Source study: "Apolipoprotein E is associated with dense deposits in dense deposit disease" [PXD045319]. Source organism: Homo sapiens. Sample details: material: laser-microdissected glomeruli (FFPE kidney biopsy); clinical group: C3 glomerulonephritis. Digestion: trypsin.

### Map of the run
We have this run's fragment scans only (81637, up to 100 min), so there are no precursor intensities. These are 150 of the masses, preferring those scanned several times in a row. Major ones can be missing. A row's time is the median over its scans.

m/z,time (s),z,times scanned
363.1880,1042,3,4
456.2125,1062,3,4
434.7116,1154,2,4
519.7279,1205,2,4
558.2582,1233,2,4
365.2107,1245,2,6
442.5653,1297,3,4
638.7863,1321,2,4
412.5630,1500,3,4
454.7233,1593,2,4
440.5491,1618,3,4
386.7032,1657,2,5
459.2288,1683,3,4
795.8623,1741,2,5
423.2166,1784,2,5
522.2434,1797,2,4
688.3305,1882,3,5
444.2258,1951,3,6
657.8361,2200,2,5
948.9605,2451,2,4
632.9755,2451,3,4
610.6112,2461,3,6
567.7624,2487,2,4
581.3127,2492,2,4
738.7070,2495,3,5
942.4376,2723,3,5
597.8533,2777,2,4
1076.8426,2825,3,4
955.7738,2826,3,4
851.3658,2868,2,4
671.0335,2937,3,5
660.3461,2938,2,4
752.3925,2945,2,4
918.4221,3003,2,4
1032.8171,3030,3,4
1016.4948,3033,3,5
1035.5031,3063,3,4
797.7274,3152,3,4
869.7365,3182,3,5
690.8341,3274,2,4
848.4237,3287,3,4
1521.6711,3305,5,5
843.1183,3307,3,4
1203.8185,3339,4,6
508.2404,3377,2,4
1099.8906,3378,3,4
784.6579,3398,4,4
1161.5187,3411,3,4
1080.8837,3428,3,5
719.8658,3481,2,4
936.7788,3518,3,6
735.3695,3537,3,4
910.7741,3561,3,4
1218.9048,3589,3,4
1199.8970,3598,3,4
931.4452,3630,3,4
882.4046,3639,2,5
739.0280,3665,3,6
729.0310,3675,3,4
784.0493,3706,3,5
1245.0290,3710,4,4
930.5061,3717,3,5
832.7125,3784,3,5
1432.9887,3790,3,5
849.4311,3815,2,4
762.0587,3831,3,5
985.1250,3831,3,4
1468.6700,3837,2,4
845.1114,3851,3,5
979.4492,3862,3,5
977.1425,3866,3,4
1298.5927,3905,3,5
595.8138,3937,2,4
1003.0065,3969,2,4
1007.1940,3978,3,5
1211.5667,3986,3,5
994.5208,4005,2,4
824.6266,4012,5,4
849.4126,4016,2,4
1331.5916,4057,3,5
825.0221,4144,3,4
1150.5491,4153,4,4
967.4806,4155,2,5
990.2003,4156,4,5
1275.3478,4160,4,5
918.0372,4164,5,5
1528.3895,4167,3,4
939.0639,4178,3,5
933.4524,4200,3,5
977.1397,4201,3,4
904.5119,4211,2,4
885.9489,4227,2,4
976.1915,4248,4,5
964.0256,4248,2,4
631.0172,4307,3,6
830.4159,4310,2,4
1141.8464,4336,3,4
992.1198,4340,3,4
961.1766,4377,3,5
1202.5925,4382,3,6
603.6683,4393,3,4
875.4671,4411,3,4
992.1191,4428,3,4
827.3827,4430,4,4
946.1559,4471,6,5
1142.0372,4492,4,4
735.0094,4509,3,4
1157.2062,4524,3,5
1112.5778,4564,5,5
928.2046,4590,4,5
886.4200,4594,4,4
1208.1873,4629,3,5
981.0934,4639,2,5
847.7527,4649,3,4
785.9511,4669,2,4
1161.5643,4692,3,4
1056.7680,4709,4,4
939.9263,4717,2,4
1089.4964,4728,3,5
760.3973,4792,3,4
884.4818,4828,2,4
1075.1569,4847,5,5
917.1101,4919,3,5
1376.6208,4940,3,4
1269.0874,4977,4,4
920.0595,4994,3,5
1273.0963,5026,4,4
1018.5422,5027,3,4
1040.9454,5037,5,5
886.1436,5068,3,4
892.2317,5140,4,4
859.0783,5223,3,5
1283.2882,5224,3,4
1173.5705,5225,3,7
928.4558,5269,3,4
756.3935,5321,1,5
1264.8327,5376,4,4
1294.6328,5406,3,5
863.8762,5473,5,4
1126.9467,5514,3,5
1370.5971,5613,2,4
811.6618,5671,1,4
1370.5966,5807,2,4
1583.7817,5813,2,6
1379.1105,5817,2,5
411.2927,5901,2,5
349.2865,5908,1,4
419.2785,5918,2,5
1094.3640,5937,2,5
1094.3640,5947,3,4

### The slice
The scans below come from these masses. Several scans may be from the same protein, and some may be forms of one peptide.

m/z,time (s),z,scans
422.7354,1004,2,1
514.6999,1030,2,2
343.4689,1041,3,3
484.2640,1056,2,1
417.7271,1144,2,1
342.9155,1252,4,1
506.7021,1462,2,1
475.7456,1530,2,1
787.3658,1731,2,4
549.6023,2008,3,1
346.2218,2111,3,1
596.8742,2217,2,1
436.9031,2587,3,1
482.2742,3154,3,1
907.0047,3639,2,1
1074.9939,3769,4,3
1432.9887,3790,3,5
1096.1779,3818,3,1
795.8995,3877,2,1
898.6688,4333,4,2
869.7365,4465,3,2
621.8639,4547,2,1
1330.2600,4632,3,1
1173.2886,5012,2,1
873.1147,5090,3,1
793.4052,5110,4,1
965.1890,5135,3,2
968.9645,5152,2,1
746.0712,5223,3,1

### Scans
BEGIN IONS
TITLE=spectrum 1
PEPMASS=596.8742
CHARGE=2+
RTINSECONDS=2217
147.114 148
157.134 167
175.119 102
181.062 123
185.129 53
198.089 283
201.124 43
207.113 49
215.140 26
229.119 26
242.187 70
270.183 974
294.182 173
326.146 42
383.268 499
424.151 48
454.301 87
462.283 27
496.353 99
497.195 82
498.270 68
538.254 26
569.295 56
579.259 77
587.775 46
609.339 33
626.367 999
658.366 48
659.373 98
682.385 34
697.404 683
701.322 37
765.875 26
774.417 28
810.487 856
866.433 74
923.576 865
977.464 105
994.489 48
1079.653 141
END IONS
Peak identities:
626.367  y5
270.183  b2
923.576  y8
810.487  y7
697.404  y6
383.268  b3
157.134  internal IA-CO
147.114  y1
496.353  b4
242.187  a2
185.129  internal IA
609.339  y5-NH3
Suggested sequence: IK(fo)IIAPPERK
Certainty: good
Protein: Actin, cytoplasmic 1 (ACTB, P60709) (or a close relative)

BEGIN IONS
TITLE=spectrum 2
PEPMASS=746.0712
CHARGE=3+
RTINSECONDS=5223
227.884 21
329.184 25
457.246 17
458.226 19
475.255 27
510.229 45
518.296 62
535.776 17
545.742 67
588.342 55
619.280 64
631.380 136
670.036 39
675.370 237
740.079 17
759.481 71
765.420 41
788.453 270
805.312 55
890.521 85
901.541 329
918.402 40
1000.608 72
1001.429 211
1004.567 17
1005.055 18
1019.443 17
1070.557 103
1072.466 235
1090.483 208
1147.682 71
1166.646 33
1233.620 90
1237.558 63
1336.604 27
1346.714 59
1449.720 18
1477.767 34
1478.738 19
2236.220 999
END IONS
Peak identities:
2236.220  precursor
631.380  y5
1070.557  b10
1233.620  b11
890.521  y7
759.481  y6
518.296  y4
1346.714  b12
670.036  y17^3
1477.767  b13
1166.646  y9
535.776  b10^2
1004.567  y17^2
740.079  precursor-H2O^3
Suggested sequence: LDLAGRDLTDYLMKILTER
Certainty: good
Protein: Actin, cytoplasmic 1 (ACTB, P60709) (or a close relative)

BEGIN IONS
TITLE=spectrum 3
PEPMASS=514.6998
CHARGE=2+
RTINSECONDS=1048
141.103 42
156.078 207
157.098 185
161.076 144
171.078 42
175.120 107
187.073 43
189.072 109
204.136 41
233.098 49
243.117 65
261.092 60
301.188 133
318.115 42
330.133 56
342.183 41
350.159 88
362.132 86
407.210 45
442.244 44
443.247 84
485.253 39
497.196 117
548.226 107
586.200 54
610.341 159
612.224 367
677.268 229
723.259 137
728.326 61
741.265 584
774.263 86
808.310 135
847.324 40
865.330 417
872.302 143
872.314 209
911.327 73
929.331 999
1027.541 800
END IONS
Peak identities:
929.331  y8
741.265  y6
865.330  y8-CH4SO
612.224  y5
677.268  y6-CH4SO
156.078  y1
157.098  b2
161.076  internal GM-CO
872.302  y7
723.259  y6-H2O
808.310  y7-CH4SO
497.196  y4
189.072  internal GM
548.226  y5-CH4SO
350.159  y3
362.132  y6-H2O^2
911.327  y8-H2O
261.092  internal ME
233.098  internal ME-CO
318.115  internal GME
Suggested sequence: VGMEDM(ox)GHH
Certainty: firm
Protein: Tubulointerstitial nephritis antigen-like (TINAGL1, Q9GZM7)

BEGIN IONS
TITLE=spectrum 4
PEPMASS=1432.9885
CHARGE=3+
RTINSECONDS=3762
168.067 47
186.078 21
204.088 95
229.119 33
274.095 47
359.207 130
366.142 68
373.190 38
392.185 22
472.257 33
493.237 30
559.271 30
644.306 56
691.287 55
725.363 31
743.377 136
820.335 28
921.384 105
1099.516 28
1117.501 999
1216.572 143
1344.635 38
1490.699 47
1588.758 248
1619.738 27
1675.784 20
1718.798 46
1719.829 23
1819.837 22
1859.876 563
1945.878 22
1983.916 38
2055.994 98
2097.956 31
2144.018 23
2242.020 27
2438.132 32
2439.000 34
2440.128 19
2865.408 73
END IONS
Peak identities:
1117.501  y10
1859.876  y17
1588.758  y14
1216.572  y11
359.207  y3
921.384  y8
2055.994  y19
644.306  internal PSSPFQ
691.287  y6
1718.798  b15
373.190  internal PFQ
1344.635  y12
472.257  internal PFQV
229.119  b2
2438.132  b22
2097.956  b18
493.237  b4
820.335  y7
2242.020  b20
1619.738  b14
1819.837  b16
392.185  b3
1675.784  y15
Suggested sequence: VEYTPYEEGLHSVDVTYDGSPVPSSPFQVPVTEGC(cam)DPSR
Certainty: good
Protein: Filamin-A (FLNA, P21333)

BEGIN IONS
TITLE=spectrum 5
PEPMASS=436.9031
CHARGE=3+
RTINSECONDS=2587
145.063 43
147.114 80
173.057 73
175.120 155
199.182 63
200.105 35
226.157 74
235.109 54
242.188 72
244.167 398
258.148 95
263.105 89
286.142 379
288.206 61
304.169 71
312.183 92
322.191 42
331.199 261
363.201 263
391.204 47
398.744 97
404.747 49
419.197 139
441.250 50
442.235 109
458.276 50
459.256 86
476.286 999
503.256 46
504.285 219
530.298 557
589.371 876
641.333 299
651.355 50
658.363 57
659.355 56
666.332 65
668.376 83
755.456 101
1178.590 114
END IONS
Peak identities:
530.298  y5
244.167  y2
641.333  y6-NH3
331.199  y3
504.285  b4
1178.590  y10-NH3
442.235  y4-NH3
459.256  y4
147.114  y1
226.157  y2-H2O
242.188  b2
658.363  y6
441.250  y4-H2O
651.355  b5
Suggested sequence: LKFDFQAQSPK
Certainty: firm
Protein: Vinexin (SORBS3, O60504)
Probable second peptide in the scan: DGLILTSR (2+, m/z 437.75): b2 173.057, y1 175.120, b3 286.142, y3 363.201, y4 476.286, y5 589.371

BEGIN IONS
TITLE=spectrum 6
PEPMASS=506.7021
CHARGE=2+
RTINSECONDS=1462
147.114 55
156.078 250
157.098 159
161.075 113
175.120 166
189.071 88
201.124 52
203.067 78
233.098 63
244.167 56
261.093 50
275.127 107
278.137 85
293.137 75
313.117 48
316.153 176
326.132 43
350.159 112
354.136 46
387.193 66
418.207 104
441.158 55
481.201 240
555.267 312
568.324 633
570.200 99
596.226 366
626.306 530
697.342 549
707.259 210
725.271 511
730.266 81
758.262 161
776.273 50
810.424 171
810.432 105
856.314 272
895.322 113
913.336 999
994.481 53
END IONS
Relative to scan 3, the neutral mass is about 16.00 Da lighter. The peaks in common include that scan's b2, y1 and y3. Shifted by that mass: scan 3's y4 to 481.201, y5 to 596.226, y6 to 725.271, y7 to 856.314, y8 to 913.336.
Peak identities:
913.336  y8
725.271  y6
596.226  y5
856.314  y7
156.078  y1
481.201  y4
707.259  y6-H2O
157.098  b2
895.322  y8-H2O
161.075  internal GM-CO
350.159  y3
275.127  y2-H2O
189.071  internal GM
293.137  y2
233.098  internal ME-CO
441.158  internal DMGH
261.093  internal ME
354.136  y6-H2O^2
326.132  internal MGH
Suggested sequence: VGMEDMGHH
Certainty: firm
Protein: Tubulointerstitial nephritis antigen-like (TINAGL1, Q9GZM7)

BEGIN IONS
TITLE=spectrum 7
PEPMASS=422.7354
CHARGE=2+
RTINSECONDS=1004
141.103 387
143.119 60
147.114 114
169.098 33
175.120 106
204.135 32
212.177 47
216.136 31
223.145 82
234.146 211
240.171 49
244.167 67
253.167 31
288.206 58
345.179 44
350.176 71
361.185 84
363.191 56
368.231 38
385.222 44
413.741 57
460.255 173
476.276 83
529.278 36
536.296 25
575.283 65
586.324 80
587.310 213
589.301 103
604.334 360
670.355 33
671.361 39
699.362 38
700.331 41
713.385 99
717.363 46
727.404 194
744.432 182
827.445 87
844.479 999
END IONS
Peak identities: none
Suggested sequence: unknown

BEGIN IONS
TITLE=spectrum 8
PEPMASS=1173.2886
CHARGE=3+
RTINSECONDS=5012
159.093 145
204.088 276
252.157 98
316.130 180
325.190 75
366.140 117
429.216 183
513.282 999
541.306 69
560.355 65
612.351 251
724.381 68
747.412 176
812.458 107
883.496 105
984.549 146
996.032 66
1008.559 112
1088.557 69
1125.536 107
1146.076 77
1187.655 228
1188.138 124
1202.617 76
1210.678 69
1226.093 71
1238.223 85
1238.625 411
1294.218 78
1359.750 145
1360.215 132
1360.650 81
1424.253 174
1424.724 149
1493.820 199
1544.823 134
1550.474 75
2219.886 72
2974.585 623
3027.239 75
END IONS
Peak identities:
513.282  y5
1238.625  b12
612.351  y6
984.549  y10
1360.215  y27-H2O^2
812.458  y8
1125.536  b11
883.496  y9
1146.076  b22-NH3^2
1202.617  b23-NH3^2
325.190  internal PIN
724.381  b6
Suggested sequence: MSHLK(fo)VGSAADIPINISETDLSLLTATVVPPSGR
Certainty: speculative
Not ruled out: (fo)-MSHLKVGSAADIPINISETDLSLLTATVVPPSGR, speculative
Protein: Filamin-A (FLNA, P21333), if the peptide is right

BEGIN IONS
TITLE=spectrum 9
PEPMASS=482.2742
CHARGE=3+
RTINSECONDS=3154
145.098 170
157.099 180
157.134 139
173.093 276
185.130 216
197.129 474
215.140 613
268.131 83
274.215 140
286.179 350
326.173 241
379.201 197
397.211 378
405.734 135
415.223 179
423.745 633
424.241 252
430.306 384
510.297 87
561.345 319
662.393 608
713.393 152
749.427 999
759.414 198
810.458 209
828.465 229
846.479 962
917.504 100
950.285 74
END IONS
Peak identities:
749.427  y6
846.479  y7
423.745  y7^2
215.140  a2
662.393  y5
430.306  y3
397.211  b4-H2O
286.179  internal ITA
561.345  y4
173.093  internal TA
326.173  b3-H2O
828.465  y7-H2O
185.130  internal AL
415.223  b4
145.098  internal TA-CO
157.134  internal AL-CO
510.297  b5-H2O
Suggested sequence: EITALAPSTMK(ac)IK
Certainty: good
Protein: Actin, cytoplasmic 1 (ACTB, P60709) (or a close relative)

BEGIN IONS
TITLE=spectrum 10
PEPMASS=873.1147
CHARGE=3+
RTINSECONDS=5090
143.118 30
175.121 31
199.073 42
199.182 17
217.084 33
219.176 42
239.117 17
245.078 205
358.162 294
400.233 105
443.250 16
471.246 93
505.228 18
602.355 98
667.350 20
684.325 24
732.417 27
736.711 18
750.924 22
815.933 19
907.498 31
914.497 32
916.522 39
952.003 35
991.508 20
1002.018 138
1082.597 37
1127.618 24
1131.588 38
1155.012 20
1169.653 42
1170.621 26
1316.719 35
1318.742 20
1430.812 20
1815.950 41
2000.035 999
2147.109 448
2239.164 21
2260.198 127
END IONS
Peak identities:
2000.035  y19
2147.109  y20
358.162  b3
245.078  b2
2260.198  y21
400.233  y4
471.246  b4
1169.653  y12
1815.950  y17
1082.597  y11
1316.719  y13
952.003  y18^2
217.084  a2
175.121  y1
750.924  y15^2
991.508  y19-H2O^2
443.250  a4
Suggested sequence: DELLFPSWEALFSGSEGPLK(me)PGAR
Certainty: speculative
Not ruled out: DELLFPSWEALFSGSE(me)GPLKPGAR, speculative
Protein: Collagen alpha-1(XVIII) chain (COL18A1, P39060), if the peptide is right

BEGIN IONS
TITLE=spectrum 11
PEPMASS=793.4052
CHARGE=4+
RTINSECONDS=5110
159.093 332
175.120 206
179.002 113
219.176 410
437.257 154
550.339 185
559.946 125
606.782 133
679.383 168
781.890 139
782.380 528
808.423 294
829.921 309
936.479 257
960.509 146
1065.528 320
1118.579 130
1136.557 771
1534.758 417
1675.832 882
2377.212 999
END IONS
Peak identities:
1675.832  b15
1136.557  y9
159.093  immonium W
1065.528  y8
829.921  b15-NH3^2
808.423  y6
936.479  y7
175.120  y1
550.339  y4
679.383  y5
437.257  y3
781.890  b14^2
Suggested sequence: QAMLGQVHEVPEGWLIFVAEQEELYVR
Certainty: good
Protein: Collagen alpha-1(XVIII) chain (COL18A1, P39060)

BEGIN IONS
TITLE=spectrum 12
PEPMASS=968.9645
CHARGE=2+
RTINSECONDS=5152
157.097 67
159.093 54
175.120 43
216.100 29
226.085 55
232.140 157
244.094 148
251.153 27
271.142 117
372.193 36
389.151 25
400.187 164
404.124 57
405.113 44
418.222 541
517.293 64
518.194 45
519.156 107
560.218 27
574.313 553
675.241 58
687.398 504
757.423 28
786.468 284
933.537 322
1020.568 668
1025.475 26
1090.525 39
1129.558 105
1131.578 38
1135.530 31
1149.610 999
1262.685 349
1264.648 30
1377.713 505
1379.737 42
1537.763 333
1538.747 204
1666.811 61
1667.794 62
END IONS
Peak identities:
1149.610  y10
1020.568  y9
574.313  y5
418.222  y3
1377.713  y12
687.398  y6
1262.685  y11
1537.763  y13
933.537  y8
786.468  y7
400.187  b4
232.140  y2
244.094  internal NE
271.142  b3
519.156  internal NEC(cam)D
157.097  b2
517.293  y4
1666.811  y14
675.241  b6
404.124  internal NEC(cam)
226.085  internal NE-H2O
159.093  immonium W
518.194  internal EC(cam)DI
175.120  y1
372.193  a4
216.100  internal NE-CO
560.218  b5
389.151  internal C(cam)DI
Suggested sequence: GVNEC(cam)DIESFVLGVWGR
Certainty: firm
Protein: Tubulointerstitial nephritis antigen-like (TINAGL1, Q9GZM7)

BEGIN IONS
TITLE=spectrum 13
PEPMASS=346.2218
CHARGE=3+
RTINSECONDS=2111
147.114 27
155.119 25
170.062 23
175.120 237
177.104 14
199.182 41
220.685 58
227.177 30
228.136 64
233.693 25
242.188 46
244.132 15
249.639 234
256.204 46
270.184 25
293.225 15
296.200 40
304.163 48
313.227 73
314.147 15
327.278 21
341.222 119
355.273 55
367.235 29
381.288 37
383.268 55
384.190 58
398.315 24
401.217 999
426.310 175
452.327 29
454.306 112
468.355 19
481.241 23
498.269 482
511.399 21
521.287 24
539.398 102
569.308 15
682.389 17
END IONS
Peak identities:
401.217  y3
498.269  y4
175.120  y1
249.639  y4^2
426.310  internal KIIA
539.398  b5
228.136  y6^3
384.190  y3-NH3
355.273  b3
304.163  y2
242.188  b2
199.182  internal II-CO
227.177  internal II
481.241  y4-NH3
327.278  a3
511.399  a5
468.355  b4
682.389  y6
569.308  y5
Suggested sequence: IKIIAPPER
Certainty: firm
Protein: Actin, cytoplasmic 1 (ACTB, P60709) (or a close relative)

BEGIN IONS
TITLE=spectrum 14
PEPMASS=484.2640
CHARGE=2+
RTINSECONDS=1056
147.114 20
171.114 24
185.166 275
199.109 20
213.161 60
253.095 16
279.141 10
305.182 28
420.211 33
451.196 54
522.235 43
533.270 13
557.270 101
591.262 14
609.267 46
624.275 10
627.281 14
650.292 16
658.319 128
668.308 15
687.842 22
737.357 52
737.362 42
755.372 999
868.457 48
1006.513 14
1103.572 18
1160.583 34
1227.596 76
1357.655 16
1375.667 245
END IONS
Peak identities:
755.372  y7
185.166  a2
658.319  y6
557.270  y5
213.161  b2
451.196  internal PTHD
737.357  y7-H2O
868.457  y8
609.267  internal PTHDAS
522.235  internal PTHDA
420.211  y4
305.182  y3
171.114  internal PT-CO
199.109  internal PT
147.114  y1
253.095  internal HD
279.141  y5^2
Suggested sequence: VLPTHDASK
Certainty: firm
Protein: Filamin-A (FLNA, P21333)

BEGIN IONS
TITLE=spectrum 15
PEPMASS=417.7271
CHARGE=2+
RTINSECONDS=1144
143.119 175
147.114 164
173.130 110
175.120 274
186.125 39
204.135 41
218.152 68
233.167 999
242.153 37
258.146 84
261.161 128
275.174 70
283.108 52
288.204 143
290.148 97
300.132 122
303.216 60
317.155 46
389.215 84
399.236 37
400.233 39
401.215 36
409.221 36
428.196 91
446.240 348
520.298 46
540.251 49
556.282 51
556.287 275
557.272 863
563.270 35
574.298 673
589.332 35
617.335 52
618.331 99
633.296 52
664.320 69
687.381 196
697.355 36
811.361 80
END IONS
Peak identities:
233.167  a2
557.272  y5-NH3
574.298  y5
446.240  b4
687.381  y6
147.114  y1
261.161  b2
300.132  internal QGN
258.146  y2-NH3
389.215  b3
275.174  y2
242.153  internal IQ
409.221  precursor-NH3^2
Suggested sequence: FIQGNQK
Certainty: firm
Protein: Unconventional myosin-Ib (MYO1B, O43795)

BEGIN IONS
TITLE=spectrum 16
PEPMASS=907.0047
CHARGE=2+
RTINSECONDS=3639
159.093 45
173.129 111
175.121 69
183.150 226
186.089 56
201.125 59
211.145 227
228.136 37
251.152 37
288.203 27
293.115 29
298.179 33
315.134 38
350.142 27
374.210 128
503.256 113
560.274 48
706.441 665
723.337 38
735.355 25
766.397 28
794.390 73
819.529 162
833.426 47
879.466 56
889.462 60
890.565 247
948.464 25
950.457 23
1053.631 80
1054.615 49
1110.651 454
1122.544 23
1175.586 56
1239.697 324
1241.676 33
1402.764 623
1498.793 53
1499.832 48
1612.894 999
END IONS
Peak identities:
1612.894  y14
706.441  y6
1402.764  y12
1110.651  y10
1239.697  y11
890.565  y8
211.145  internal PI
183.150  internal PI-CO
819.529  y7
374.210  internal PIY
503.256  internal PIYE
173.129  a2
1053.631  y9
175.121  y1
201.125  b2
560.274  internal PIYEG
723.337  internal PIYEGY
298.179  b3
293.115  internal YE
288.203  y2
Suggested sequence: TVPIYEGYALPHAILR
Certainty: firm
Protein: Actin, cytoplasmic 1 (ACTB, P60709) (or a close relative)

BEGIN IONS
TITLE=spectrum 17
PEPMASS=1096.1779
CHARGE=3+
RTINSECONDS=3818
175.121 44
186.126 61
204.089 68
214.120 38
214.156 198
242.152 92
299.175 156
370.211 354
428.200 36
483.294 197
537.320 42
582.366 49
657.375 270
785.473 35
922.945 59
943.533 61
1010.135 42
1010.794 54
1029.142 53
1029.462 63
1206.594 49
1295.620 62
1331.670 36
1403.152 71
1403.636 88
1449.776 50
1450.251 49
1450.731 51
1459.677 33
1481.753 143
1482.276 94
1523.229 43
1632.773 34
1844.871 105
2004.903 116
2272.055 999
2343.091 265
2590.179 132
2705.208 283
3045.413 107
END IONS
Peak identities:
2272.055  y20
370.211  b4
2705.208  y24
657.375  y6
2343.091  y21
214.156  a2
483.294  b5
299.175  b3
2590.179  y23
2004.903  y17
3045.413  y28
1844.871  y16
242.152  b2
943.533  y9
922.945  y16^2
582.366  b6
175.121  y1
1523.229  y28^2
428.200  internal PGLC(cam)
1331.670  y12
785.473  y7
1632.773  y14
Suggested sequence: (cam)-ALGALVDSC(cam)APGLC(cam)PDWDSWDASKPVTNAR
Certainty: fair
Protein: Filamin-A (FLNA, P21333), if the peptide is right

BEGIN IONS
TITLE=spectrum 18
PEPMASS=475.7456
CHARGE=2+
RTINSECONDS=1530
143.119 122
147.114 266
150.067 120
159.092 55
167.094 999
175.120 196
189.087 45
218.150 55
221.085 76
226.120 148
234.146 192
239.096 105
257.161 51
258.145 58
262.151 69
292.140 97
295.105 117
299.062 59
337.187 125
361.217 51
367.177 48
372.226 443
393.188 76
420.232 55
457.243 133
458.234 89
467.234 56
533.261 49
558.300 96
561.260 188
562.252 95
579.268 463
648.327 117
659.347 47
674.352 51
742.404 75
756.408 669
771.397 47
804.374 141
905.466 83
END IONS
Peak identities:
167.094  a1
756.408  y6
579.268  b4
372.226  y3
147.114  y1
561.260  b4-H2O
226.120  internal PQ
804.374  b6
292.140  b2
558.300  y4
393.188  b3
258.145  y2-NH3
467.234  precursor-NH3^2
159.092  immonium W
257.161  y2-H2O
659.347  y5
Suggested sequence: (cam)-HPTWPQK
Certainty: tentative
Not ruled out: H(cam)PTWPQK, speculative
Protein: Collagen alpha-1(XVIII) chain (COL18A1, P39060)

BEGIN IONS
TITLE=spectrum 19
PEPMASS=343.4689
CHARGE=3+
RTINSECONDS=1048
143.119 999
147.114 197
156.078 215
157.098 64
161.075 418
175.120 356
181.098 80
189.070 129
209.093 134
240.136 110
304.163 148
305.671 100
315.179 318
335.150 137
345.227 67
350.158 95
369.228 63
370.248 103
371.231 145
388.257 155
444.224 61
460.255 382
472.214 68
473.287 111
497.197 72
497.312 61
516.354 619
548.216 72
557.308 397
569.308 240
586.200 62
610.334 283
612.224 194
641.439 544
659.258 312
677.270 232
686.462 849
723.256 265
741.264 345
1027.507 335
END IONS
Same neutral mass as scan 3, in a different charge state and at about the same time. The peaks in common include scan 3's b2, y1, y3, y4, y5 and y6.
Peak identities:
741.264  y6
723.256  y6-H2O
677.270  y6-CH4SO
156.078  y1
612.224  y5
350.158  y3
497.197  y4
157.098  b2
Suggested sequence: VGMEDM(ox)GHH
Certainty: good
Protein: Tubulointerstitial nephritis antigen-like (TINAGL1, Q9GZM7)

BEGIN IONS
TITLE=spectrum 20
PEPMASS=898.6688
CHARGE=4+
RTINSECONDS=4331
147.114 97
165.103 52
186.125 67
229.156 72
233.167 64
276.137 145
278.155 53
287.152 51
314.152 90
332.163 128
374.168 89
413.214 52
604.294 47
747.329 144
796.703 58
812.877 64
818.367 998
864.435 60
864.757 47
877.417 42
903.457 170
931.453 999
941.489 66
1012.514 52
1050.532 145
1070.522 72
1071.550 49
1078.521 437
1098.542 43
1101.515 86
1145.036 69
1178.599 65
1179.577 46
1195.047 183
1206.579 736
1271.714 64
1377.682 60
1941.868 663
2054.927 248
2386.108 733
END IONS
Peak identities:
931.453  b7
818.367  b6
1206.579  b9
2386.108  y21
1941.868  y17
1078.521  b8
903.457  a7
1050.532  a8
276.137  internal FQ
747.329  b5
332.163  internal PSF
147.114  y1
314.152  internal PSF-H2O
374.168  b5^2
1101.515  y19^2
1070.522  y9
1145.036  y20^2
941.489  y8
812.877  y14^2
1377.682  y12
278.155  y2
604.294  y10^2
877.417  y15^2
Suggested sequence: (cam)-FRC(cam)PEALFQPSFLGMESC(cam)GIHETTFNSIMK
Certainty: fair
Not ruled out: FRC(cam)PE(cam)ALFQPSFLGMESC(cam)GIHETTFNSIMK, speculative
Protein: Actin, cytoplasmic 1 (ACTB, P60709) (or a close relative), if the peptide is right

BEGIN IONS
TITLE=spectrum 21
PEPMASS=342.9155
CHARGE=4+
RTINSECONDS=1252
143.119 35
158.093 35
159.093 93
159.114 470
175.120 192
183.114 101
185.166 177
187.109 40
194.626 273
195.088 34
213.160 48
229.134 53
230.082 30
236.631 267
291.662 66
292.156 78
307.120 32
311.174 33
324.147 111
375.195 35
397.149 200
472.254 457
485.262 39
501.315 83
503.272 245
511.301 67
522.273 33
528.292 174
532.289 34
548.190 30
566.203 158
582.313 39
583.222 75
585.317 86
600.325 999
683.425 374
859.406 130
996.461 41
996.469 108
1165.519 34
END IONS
Peak identities:
600.325  y5
159.114  a2
194.626  y3^2
503.272  y4
397.149  internal HGSD
175.120  y1
859.406  y8
324.147  internal WH
159.093  immonium W
292.156  y5-NH3^2
996.461  y9
187.109  b2
485.262  y4-H2O
158.093  y1-NH3
195.088  internal HG
1165.519  y10-NH3
Suggested sequence: SVWHGSDPN(deam)GRR
Certainty: good
Protein: Collagen alpha-1(XVIII) chain (COL18A1, P39060)

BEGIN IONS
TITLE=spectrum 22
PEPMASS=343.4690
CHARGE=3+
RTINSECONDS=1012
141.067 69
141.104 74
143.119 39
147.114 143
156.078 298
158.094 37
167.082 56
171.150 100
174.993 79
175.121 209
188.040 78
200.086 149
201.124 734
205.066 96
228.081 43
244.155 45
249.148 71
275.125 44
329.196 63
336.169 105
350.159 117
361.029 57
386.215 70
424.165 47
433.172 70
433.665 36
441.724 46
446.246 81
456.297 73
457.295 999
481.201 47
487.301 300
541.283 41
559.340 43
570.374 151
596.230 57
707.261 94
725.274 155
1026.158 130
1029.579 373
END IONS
Against scan 6, the neutral mass is about 16.00 Da heavier. The peaks in common include that scan's y1, y3, y4, y5 and y6.
Peak identities:
156.078  y1
725.274  y6
350.159  y3
707.261  y6-H2O
433.172  b4
596.230  y5
481.201  y4
275.125  y2-H2O
Suggested sequence: VGM(ox)EDMGHH
Certainty: firm
Protein: Tubulointerstitial nephritis antigen-like (TINAGL1, Q9GZM7)

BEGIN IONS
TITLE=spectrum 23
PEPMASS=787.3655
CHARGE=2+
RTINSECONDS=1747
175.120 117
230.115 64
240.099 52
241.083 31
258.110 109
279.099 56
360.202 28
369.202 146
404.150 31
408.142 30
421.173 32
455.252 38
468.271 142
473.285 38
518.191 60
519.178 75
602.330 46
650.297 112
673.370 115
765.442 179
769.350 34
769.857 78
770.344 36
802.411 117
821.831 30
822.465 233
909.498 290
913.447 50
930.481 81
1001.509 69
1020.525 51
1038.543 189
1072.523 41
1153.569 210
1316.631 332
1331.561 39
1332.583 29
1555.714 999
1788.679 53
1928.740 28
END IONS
Peak identities:
1316.631  y11
909.498  y8
822.465  y7
1153.569  y10
1038.543  y9
765.442  y6
369.202  y2
468.271  y3
175.120  y1
258.110  b2
519.178  b4-NH3
230.115  a2
518.191  b4-H2O
279.099  internal YD
240.099  b2-H2O
1020.525  y9-H2O
455.252  y8^2
421.173  b3
241.083  b2-NH3
404.150  b3-NH3
408.142  internal EYD
Suggested sequence: QEYDESGPSIVH(cam)R
Certainty: good
Protein: Actin, cytoplasmic 1 (ACTB, P60709) (or a close relative)

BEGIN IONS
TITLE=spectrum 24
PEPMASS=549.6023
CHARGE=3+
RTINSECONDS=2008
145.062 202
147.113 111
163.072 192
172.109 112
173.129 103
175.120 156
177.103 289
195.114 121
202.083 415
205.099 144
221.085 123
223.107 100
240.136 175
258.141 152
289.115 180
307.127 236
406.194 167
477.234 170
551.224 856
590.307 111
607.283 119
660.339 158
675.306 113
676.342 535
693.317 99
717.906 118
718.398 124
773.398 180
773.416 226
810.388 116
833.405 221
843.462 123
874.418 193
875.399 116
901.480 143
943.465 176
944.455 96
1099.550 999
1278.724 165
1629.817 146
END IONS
Peak identities:
676.342  y6
874.418  b10
773.398  y7
943.465  y9
240.136  a3
175.120  y1
607.283  b7
Suggested sequence: GPP(ox)GPQGPP(ox)GPP(ox)GPSFR
Certainty: speculative
Protein: Collagen alpha-1(XVIII) chain (COL18A1, P39060), if the peptide is right

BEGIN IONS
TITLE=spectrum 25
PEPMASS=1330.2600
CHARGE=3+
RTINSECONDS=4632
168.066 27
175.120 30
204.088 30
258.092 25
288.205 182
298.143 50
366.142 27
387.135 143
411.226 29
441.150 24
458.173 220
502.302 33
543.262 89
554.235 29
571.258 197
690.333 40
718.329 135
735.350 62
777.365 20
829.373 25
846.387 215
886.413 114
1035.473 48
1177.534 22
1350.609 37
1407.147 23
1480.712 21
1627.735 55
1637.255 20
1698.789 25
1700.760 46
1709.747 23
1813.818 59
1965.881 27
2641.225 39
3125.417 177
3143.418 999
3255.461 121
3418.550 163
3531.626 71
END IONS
Peak identities:
3143.418  y27
458.173  b4
846.387  b7
571.258  b5
288.205  y2
3125.417  y27-H2O
3418.550  y29
387.135  b3
718.329  b6
543.262  a5
3531.626  y30
1627.735  y28-NH3^2
298.143  internal PEA
1035.473  y8-NH3
1700.760  y29-H2O^2
690.333  a6
502.302  y4
175.120  y1
411.226  internal PEAL
258.092  b2
1698.789  y14
1177.534  b10
777.365  y6
Suggested sequence: C(cam)PEALFQPSFLGMESC(cam)GIHETTFN(-nh3)SIM(ox)KC(cam)DVDIR
Certainty: speculative
Not ruled out: C(cam)PEALFQPSFLGM(ox)ESC(cam)GIHETTFN(-nh3)SIMKC(cam)DVDIR, speculative
Protein: Actin, cytoplasmic 1 (ACTB, P60709) (or a close relative), if the peptide is right

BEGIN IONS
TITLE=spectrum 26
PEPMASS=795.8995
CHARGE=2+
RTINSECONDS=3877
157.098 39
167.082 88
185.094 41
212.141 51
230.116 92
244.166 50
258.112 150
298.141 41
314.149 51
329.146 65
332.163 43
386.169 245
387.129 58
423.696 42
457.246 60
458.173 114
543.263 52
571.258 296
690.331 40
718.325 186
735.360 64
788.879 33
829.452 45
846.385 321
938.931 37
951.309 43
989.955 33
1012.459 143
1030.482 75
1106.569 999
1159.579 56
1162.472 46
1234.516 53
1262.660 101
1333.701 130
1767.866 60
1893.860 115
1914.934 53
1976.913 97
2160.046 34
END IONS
Peak identities:
1106.569  y9
386.169  b4
258.112  b2
1333.701  y12
1262.660  y11
230.116  a2
329.146  b3
298.141  internal PAE
157.098  internal GV
Suggested sequence: (cam)-AEAGVPAEFSIWTR
Certainty: tentative
Protein: Filamin-A (FLNA, P21333), if the peptide is right

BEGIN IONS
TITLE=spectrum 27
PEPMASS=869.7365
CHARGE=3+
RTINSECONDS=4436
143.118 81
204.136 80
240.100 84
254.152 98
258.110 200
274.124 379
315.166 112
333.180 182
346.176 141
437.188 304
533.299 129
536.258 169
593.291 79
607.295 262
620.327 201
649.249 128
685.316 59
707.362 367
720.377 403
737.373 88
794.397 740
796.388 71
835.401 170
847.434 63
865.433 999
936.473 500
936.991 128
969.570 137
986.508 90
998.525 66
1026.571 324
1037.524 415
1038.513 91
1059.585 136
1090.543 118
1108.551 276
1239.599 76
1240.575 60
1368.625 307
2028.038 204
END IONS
Peak identities:
865.433  y8
794.397  y7
936.473  y9
1037.524  y10
720.377  b6
274.124  b2
707.362  y6
1368.625  b11
437.188  b3
1108.551  y11
607.295  b5
620.327  y5
258.110  internal EQ
333.180  y2
835.401  b7
536.258  b4
533.299  y4
1090.543  y11-H2O
315.166  y2-H2O
240.100  internal EQ-H2O
204.136  y1
1239.599  y12
Suggested sequence: LC(cam)YVALDFEQEMATAASSSSLEK(cam)
Certainty: tentative
Not ruled out: LC(cam)YVALDFEQEMATAASSSSLE(cam)K, speculative
Protein: Actin, cytoplasmic 1 (ACTB, P60709) (or a close relative), if the peptide is right

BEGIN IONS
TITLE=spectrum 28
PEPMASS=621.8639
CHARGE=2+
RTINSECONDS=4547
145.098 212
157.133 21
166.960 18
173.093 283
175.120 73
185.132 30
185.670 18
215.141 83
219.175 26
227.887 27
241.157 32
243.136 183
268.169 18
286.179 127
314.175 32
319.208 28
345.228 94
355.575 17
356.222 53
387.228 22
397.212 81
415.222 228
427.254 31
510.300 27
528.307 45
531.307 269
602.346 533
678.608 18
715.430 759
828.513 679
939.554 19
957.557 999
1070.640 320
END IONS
Peak identities:
957.557  y8
715.430  y6
828.513  y7
602.346  y5
1070.640  y9
173.093  b2
531.307  y4
415.222  b4
145.098  a2
243.136  internal IE
286.179  b3
345.228  y3
215.141  internal IE-CO
397.212  b4-H2O
175.120  y1
356.222  internal IEI
528.307  b5
314.175  internal AIE
185.132  internal AI
510.300  b5-H2O
387.228  a4
157.133  internal AI-CO
939.554  y8-H2O
268.169  b3-H2O
Suggested sequence: TAIEILAWGLR
Certainty: firm
Protein: Myoferlin (MYOF, Q9NZM1) (or a close relative)

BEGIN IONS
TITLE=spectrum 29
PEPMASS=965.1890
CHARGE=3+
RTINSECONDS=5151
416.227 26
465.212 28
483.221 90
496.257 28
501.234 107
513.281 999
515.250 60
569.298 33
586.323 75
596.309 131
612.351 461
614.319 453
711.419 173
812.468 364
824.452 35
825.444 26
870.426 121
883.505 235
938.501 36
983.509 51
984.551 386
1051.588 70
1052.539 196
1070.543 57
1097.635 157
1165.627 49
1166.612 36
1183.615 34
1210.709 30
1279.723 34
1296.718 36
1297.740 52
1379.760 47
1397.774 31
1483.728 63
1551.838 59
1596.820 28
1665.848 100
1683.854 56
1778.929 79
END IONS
Peak identities:
513.281  y5
612.351  y6
614.319  b7
984.551  y10
812.468  y8
883.505  y9
711.419  y7
1097.635  y11
596.309  b7-H2O
501.234  b6
1665.848  b17-H2O
483.221  b6-H2O
1778.929  b18-H2O
586.323  a7
1051.588  b11
1483.728  b15
1683.854  b17
938.501  b10
824.452  b9
1596.820  b16
496.257  y5-NH3
416.227  y4
Suggested sequence: VGSAADIPINISETDLSLLTATVVPPSGR
Certainty: firm
Protein: Filamin-A (FLNA, P21333)

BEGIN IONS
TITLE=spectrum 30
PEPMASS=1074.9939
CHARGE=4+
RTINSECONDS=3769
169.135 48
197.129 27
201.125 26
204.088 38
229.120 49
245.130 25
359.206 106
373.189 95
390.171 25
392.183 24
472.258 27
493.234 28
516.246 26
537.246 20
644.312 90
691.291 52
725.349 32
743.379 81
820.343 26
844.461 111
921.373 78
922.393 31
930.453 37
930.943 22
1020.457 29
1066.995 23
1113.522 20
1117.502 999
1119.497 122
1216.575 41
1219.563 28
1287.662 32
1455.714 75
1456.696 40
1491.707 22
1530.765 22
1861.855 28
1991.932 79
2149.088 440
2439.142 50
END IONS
Same neutral mass as scan 4, in a different charge state and at about the same time. The peaks in common include scan 4's b3, b4, y3, y6, y7, y8, y10 and y11.
Peak identities:
1117.502  y10
359.206  y3
373.189  internal PFQ
644.312  internal PSSPFQ
921.373  y8
691.291  y6
229.120  b2
169.135  internal PV-CO
1216.575  y11
930.453  y17^2
1020.457  y9
493.234  b4
1219.563  b22^2
472.258  internal PFQV
197.129  internal PV
516.246  internal PSSPF
820.343  y7
201.125  a2
245.130  y2-NH3
390.171  internal PYE
392.183  b3
1491.707  y13
Suggested sequence: VEYTPYEEGLHSVDVTYDGSPVPSSPFQVPVTEGC(cam)DPSR
Certainty: good
Protein: Filamin-A (FLNA, P21333)

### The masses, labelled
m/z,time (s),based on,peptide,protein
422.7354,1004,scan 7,not assigned,-
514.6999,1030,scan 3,VGMEDM(ox)GHH,TINAGL1
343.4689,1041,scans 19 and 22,VGM(ox)EDMGHH,TINAGL1
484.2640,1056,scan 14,VLPTHDASK,FLNA
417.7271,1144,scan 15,FIQGNQK,MYO1B
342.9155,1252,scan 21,SVWHGSDPN(deam)GRR,COL18A1
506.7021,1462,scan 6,VGMEDMGHH,TINAGL1
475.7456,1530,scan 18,(cam)-HPTWPQK (site uncertain),COL18A1
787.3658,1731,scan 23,QEYDESGPSIVH(cam)R,ACTB (or a close relative)
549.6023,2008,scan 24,GPP(ox)GPQGPP(ox)GPP(ox)GPSFR (only a guess),"COL18A1, if the peptide is right"
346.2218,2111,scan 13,IKIIAPPER,ACTB (or a close relative)
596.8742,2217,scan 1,IK(fo)IIAPPERK,ACTB (or a close relative)
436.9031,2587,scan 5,LKFDFQAQSPK,SORBS3
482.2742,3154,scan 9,EITALAPSTMK(ac)IK,ACTB (or a close relative)
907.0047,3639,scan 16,TVPIYEGYALPHAILR,ACTB (or a close relative)
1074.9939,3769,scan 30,VEYTPYEEGLHSVDVTYDGSPVPSSPFQVPVTEGC(cam)DPSR,FLNA
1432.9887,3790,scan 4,VEYTPYEEGLHSVDVTYDGSPVPSSPFQVPVTEGC(cam)DPSR,FLNA
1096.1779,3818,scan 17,(cam)-ALGALVDSC(cam)APGLC(cam)PDWDSWDASKPVTNAR (uncertain),"FLNA, if the peptide is right"
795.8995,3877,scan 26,(cam)-AEAGVPAEFSIWTR (only a guess),"FLNA, if the peptide is right"
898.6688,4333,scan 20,(cam)-FRC(cam)PEALFQPSFLGMESC(cam)GIHETTFNSIMK (uncertain),"ACTB (or a close relative), if the peptide is right"
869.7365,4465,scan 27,LC(cam)YVALDFEQEMATAASSSSLEK(cam) (uncertain),"ACTB (or a close relative), if the peptide is right"
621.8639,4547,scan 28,TAIEILAWGLR,MYOF (or a close relative)
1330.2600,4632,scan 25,C(cam)PEALFQPSFLGMESC(cam)GIHETTFN(-nh3)SIM(ox)KC(cam)DVDIR (only a guess),"ACTB (or a close relative), if the peptide is right"
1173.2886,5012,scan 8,MSHLK(fo)VGSAADIPINISETDLSLLTATVVPPSGR (only a guess),"FLNA, if the peptide is right"
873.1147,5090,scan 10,DELLFPSWEALFSGSEGPLK(me)PGAR (only a guess),"COL18A1, if the peptide is right"
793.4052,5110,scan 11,QAMLGQVHEVPEGWLIFVAEQEELYVR,COL18A1
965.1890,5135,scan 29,VGSAADIPINISETDLSLLTATVVPPSGR,FLNA
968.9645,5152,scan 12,GVNEC(cam)DIESFVLGVWGR,TINAGL1
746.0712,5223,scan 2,LDLAGRDLTDYLMKILTER,ACTB (or a close relative)

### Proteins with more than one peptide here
- Scans 1, 2, 9, 13, 16 and 23: 6 peptides of Actin, cytoplasmic 1 (ACTB, P60709). These scans cover residues 162-196, 316-336 and 360-372 of its 375 residues. Each could also come from a close relative. Scans 20, 25 and 27 may belong here too.
- Scans 3, 6, 12, 19 and 22: 2 peptides of Tubulointerstitial nephritis antigen-like (TINAGL1, Q9GZM7). These scans cover residues 442-467 of its 467 residues.
- Scans 4, 14, 29 and 30: 3 peptides of Filamin-A (FLNA, P21333). These scans cover residues 1319-1357, 1539-1547 and 1965-1993 of its 2647 residues. Scans 8, 17 and 26 may belong here too.
- Scans 11, 18 and 21: 3 peptides of Collagen alpha-1(XVIII) chain (COL18A1, P39060). These scans cover residues 1452-1478 and 1682-1700 of its 1754 residues. Scans 10 and 24 may belong here too.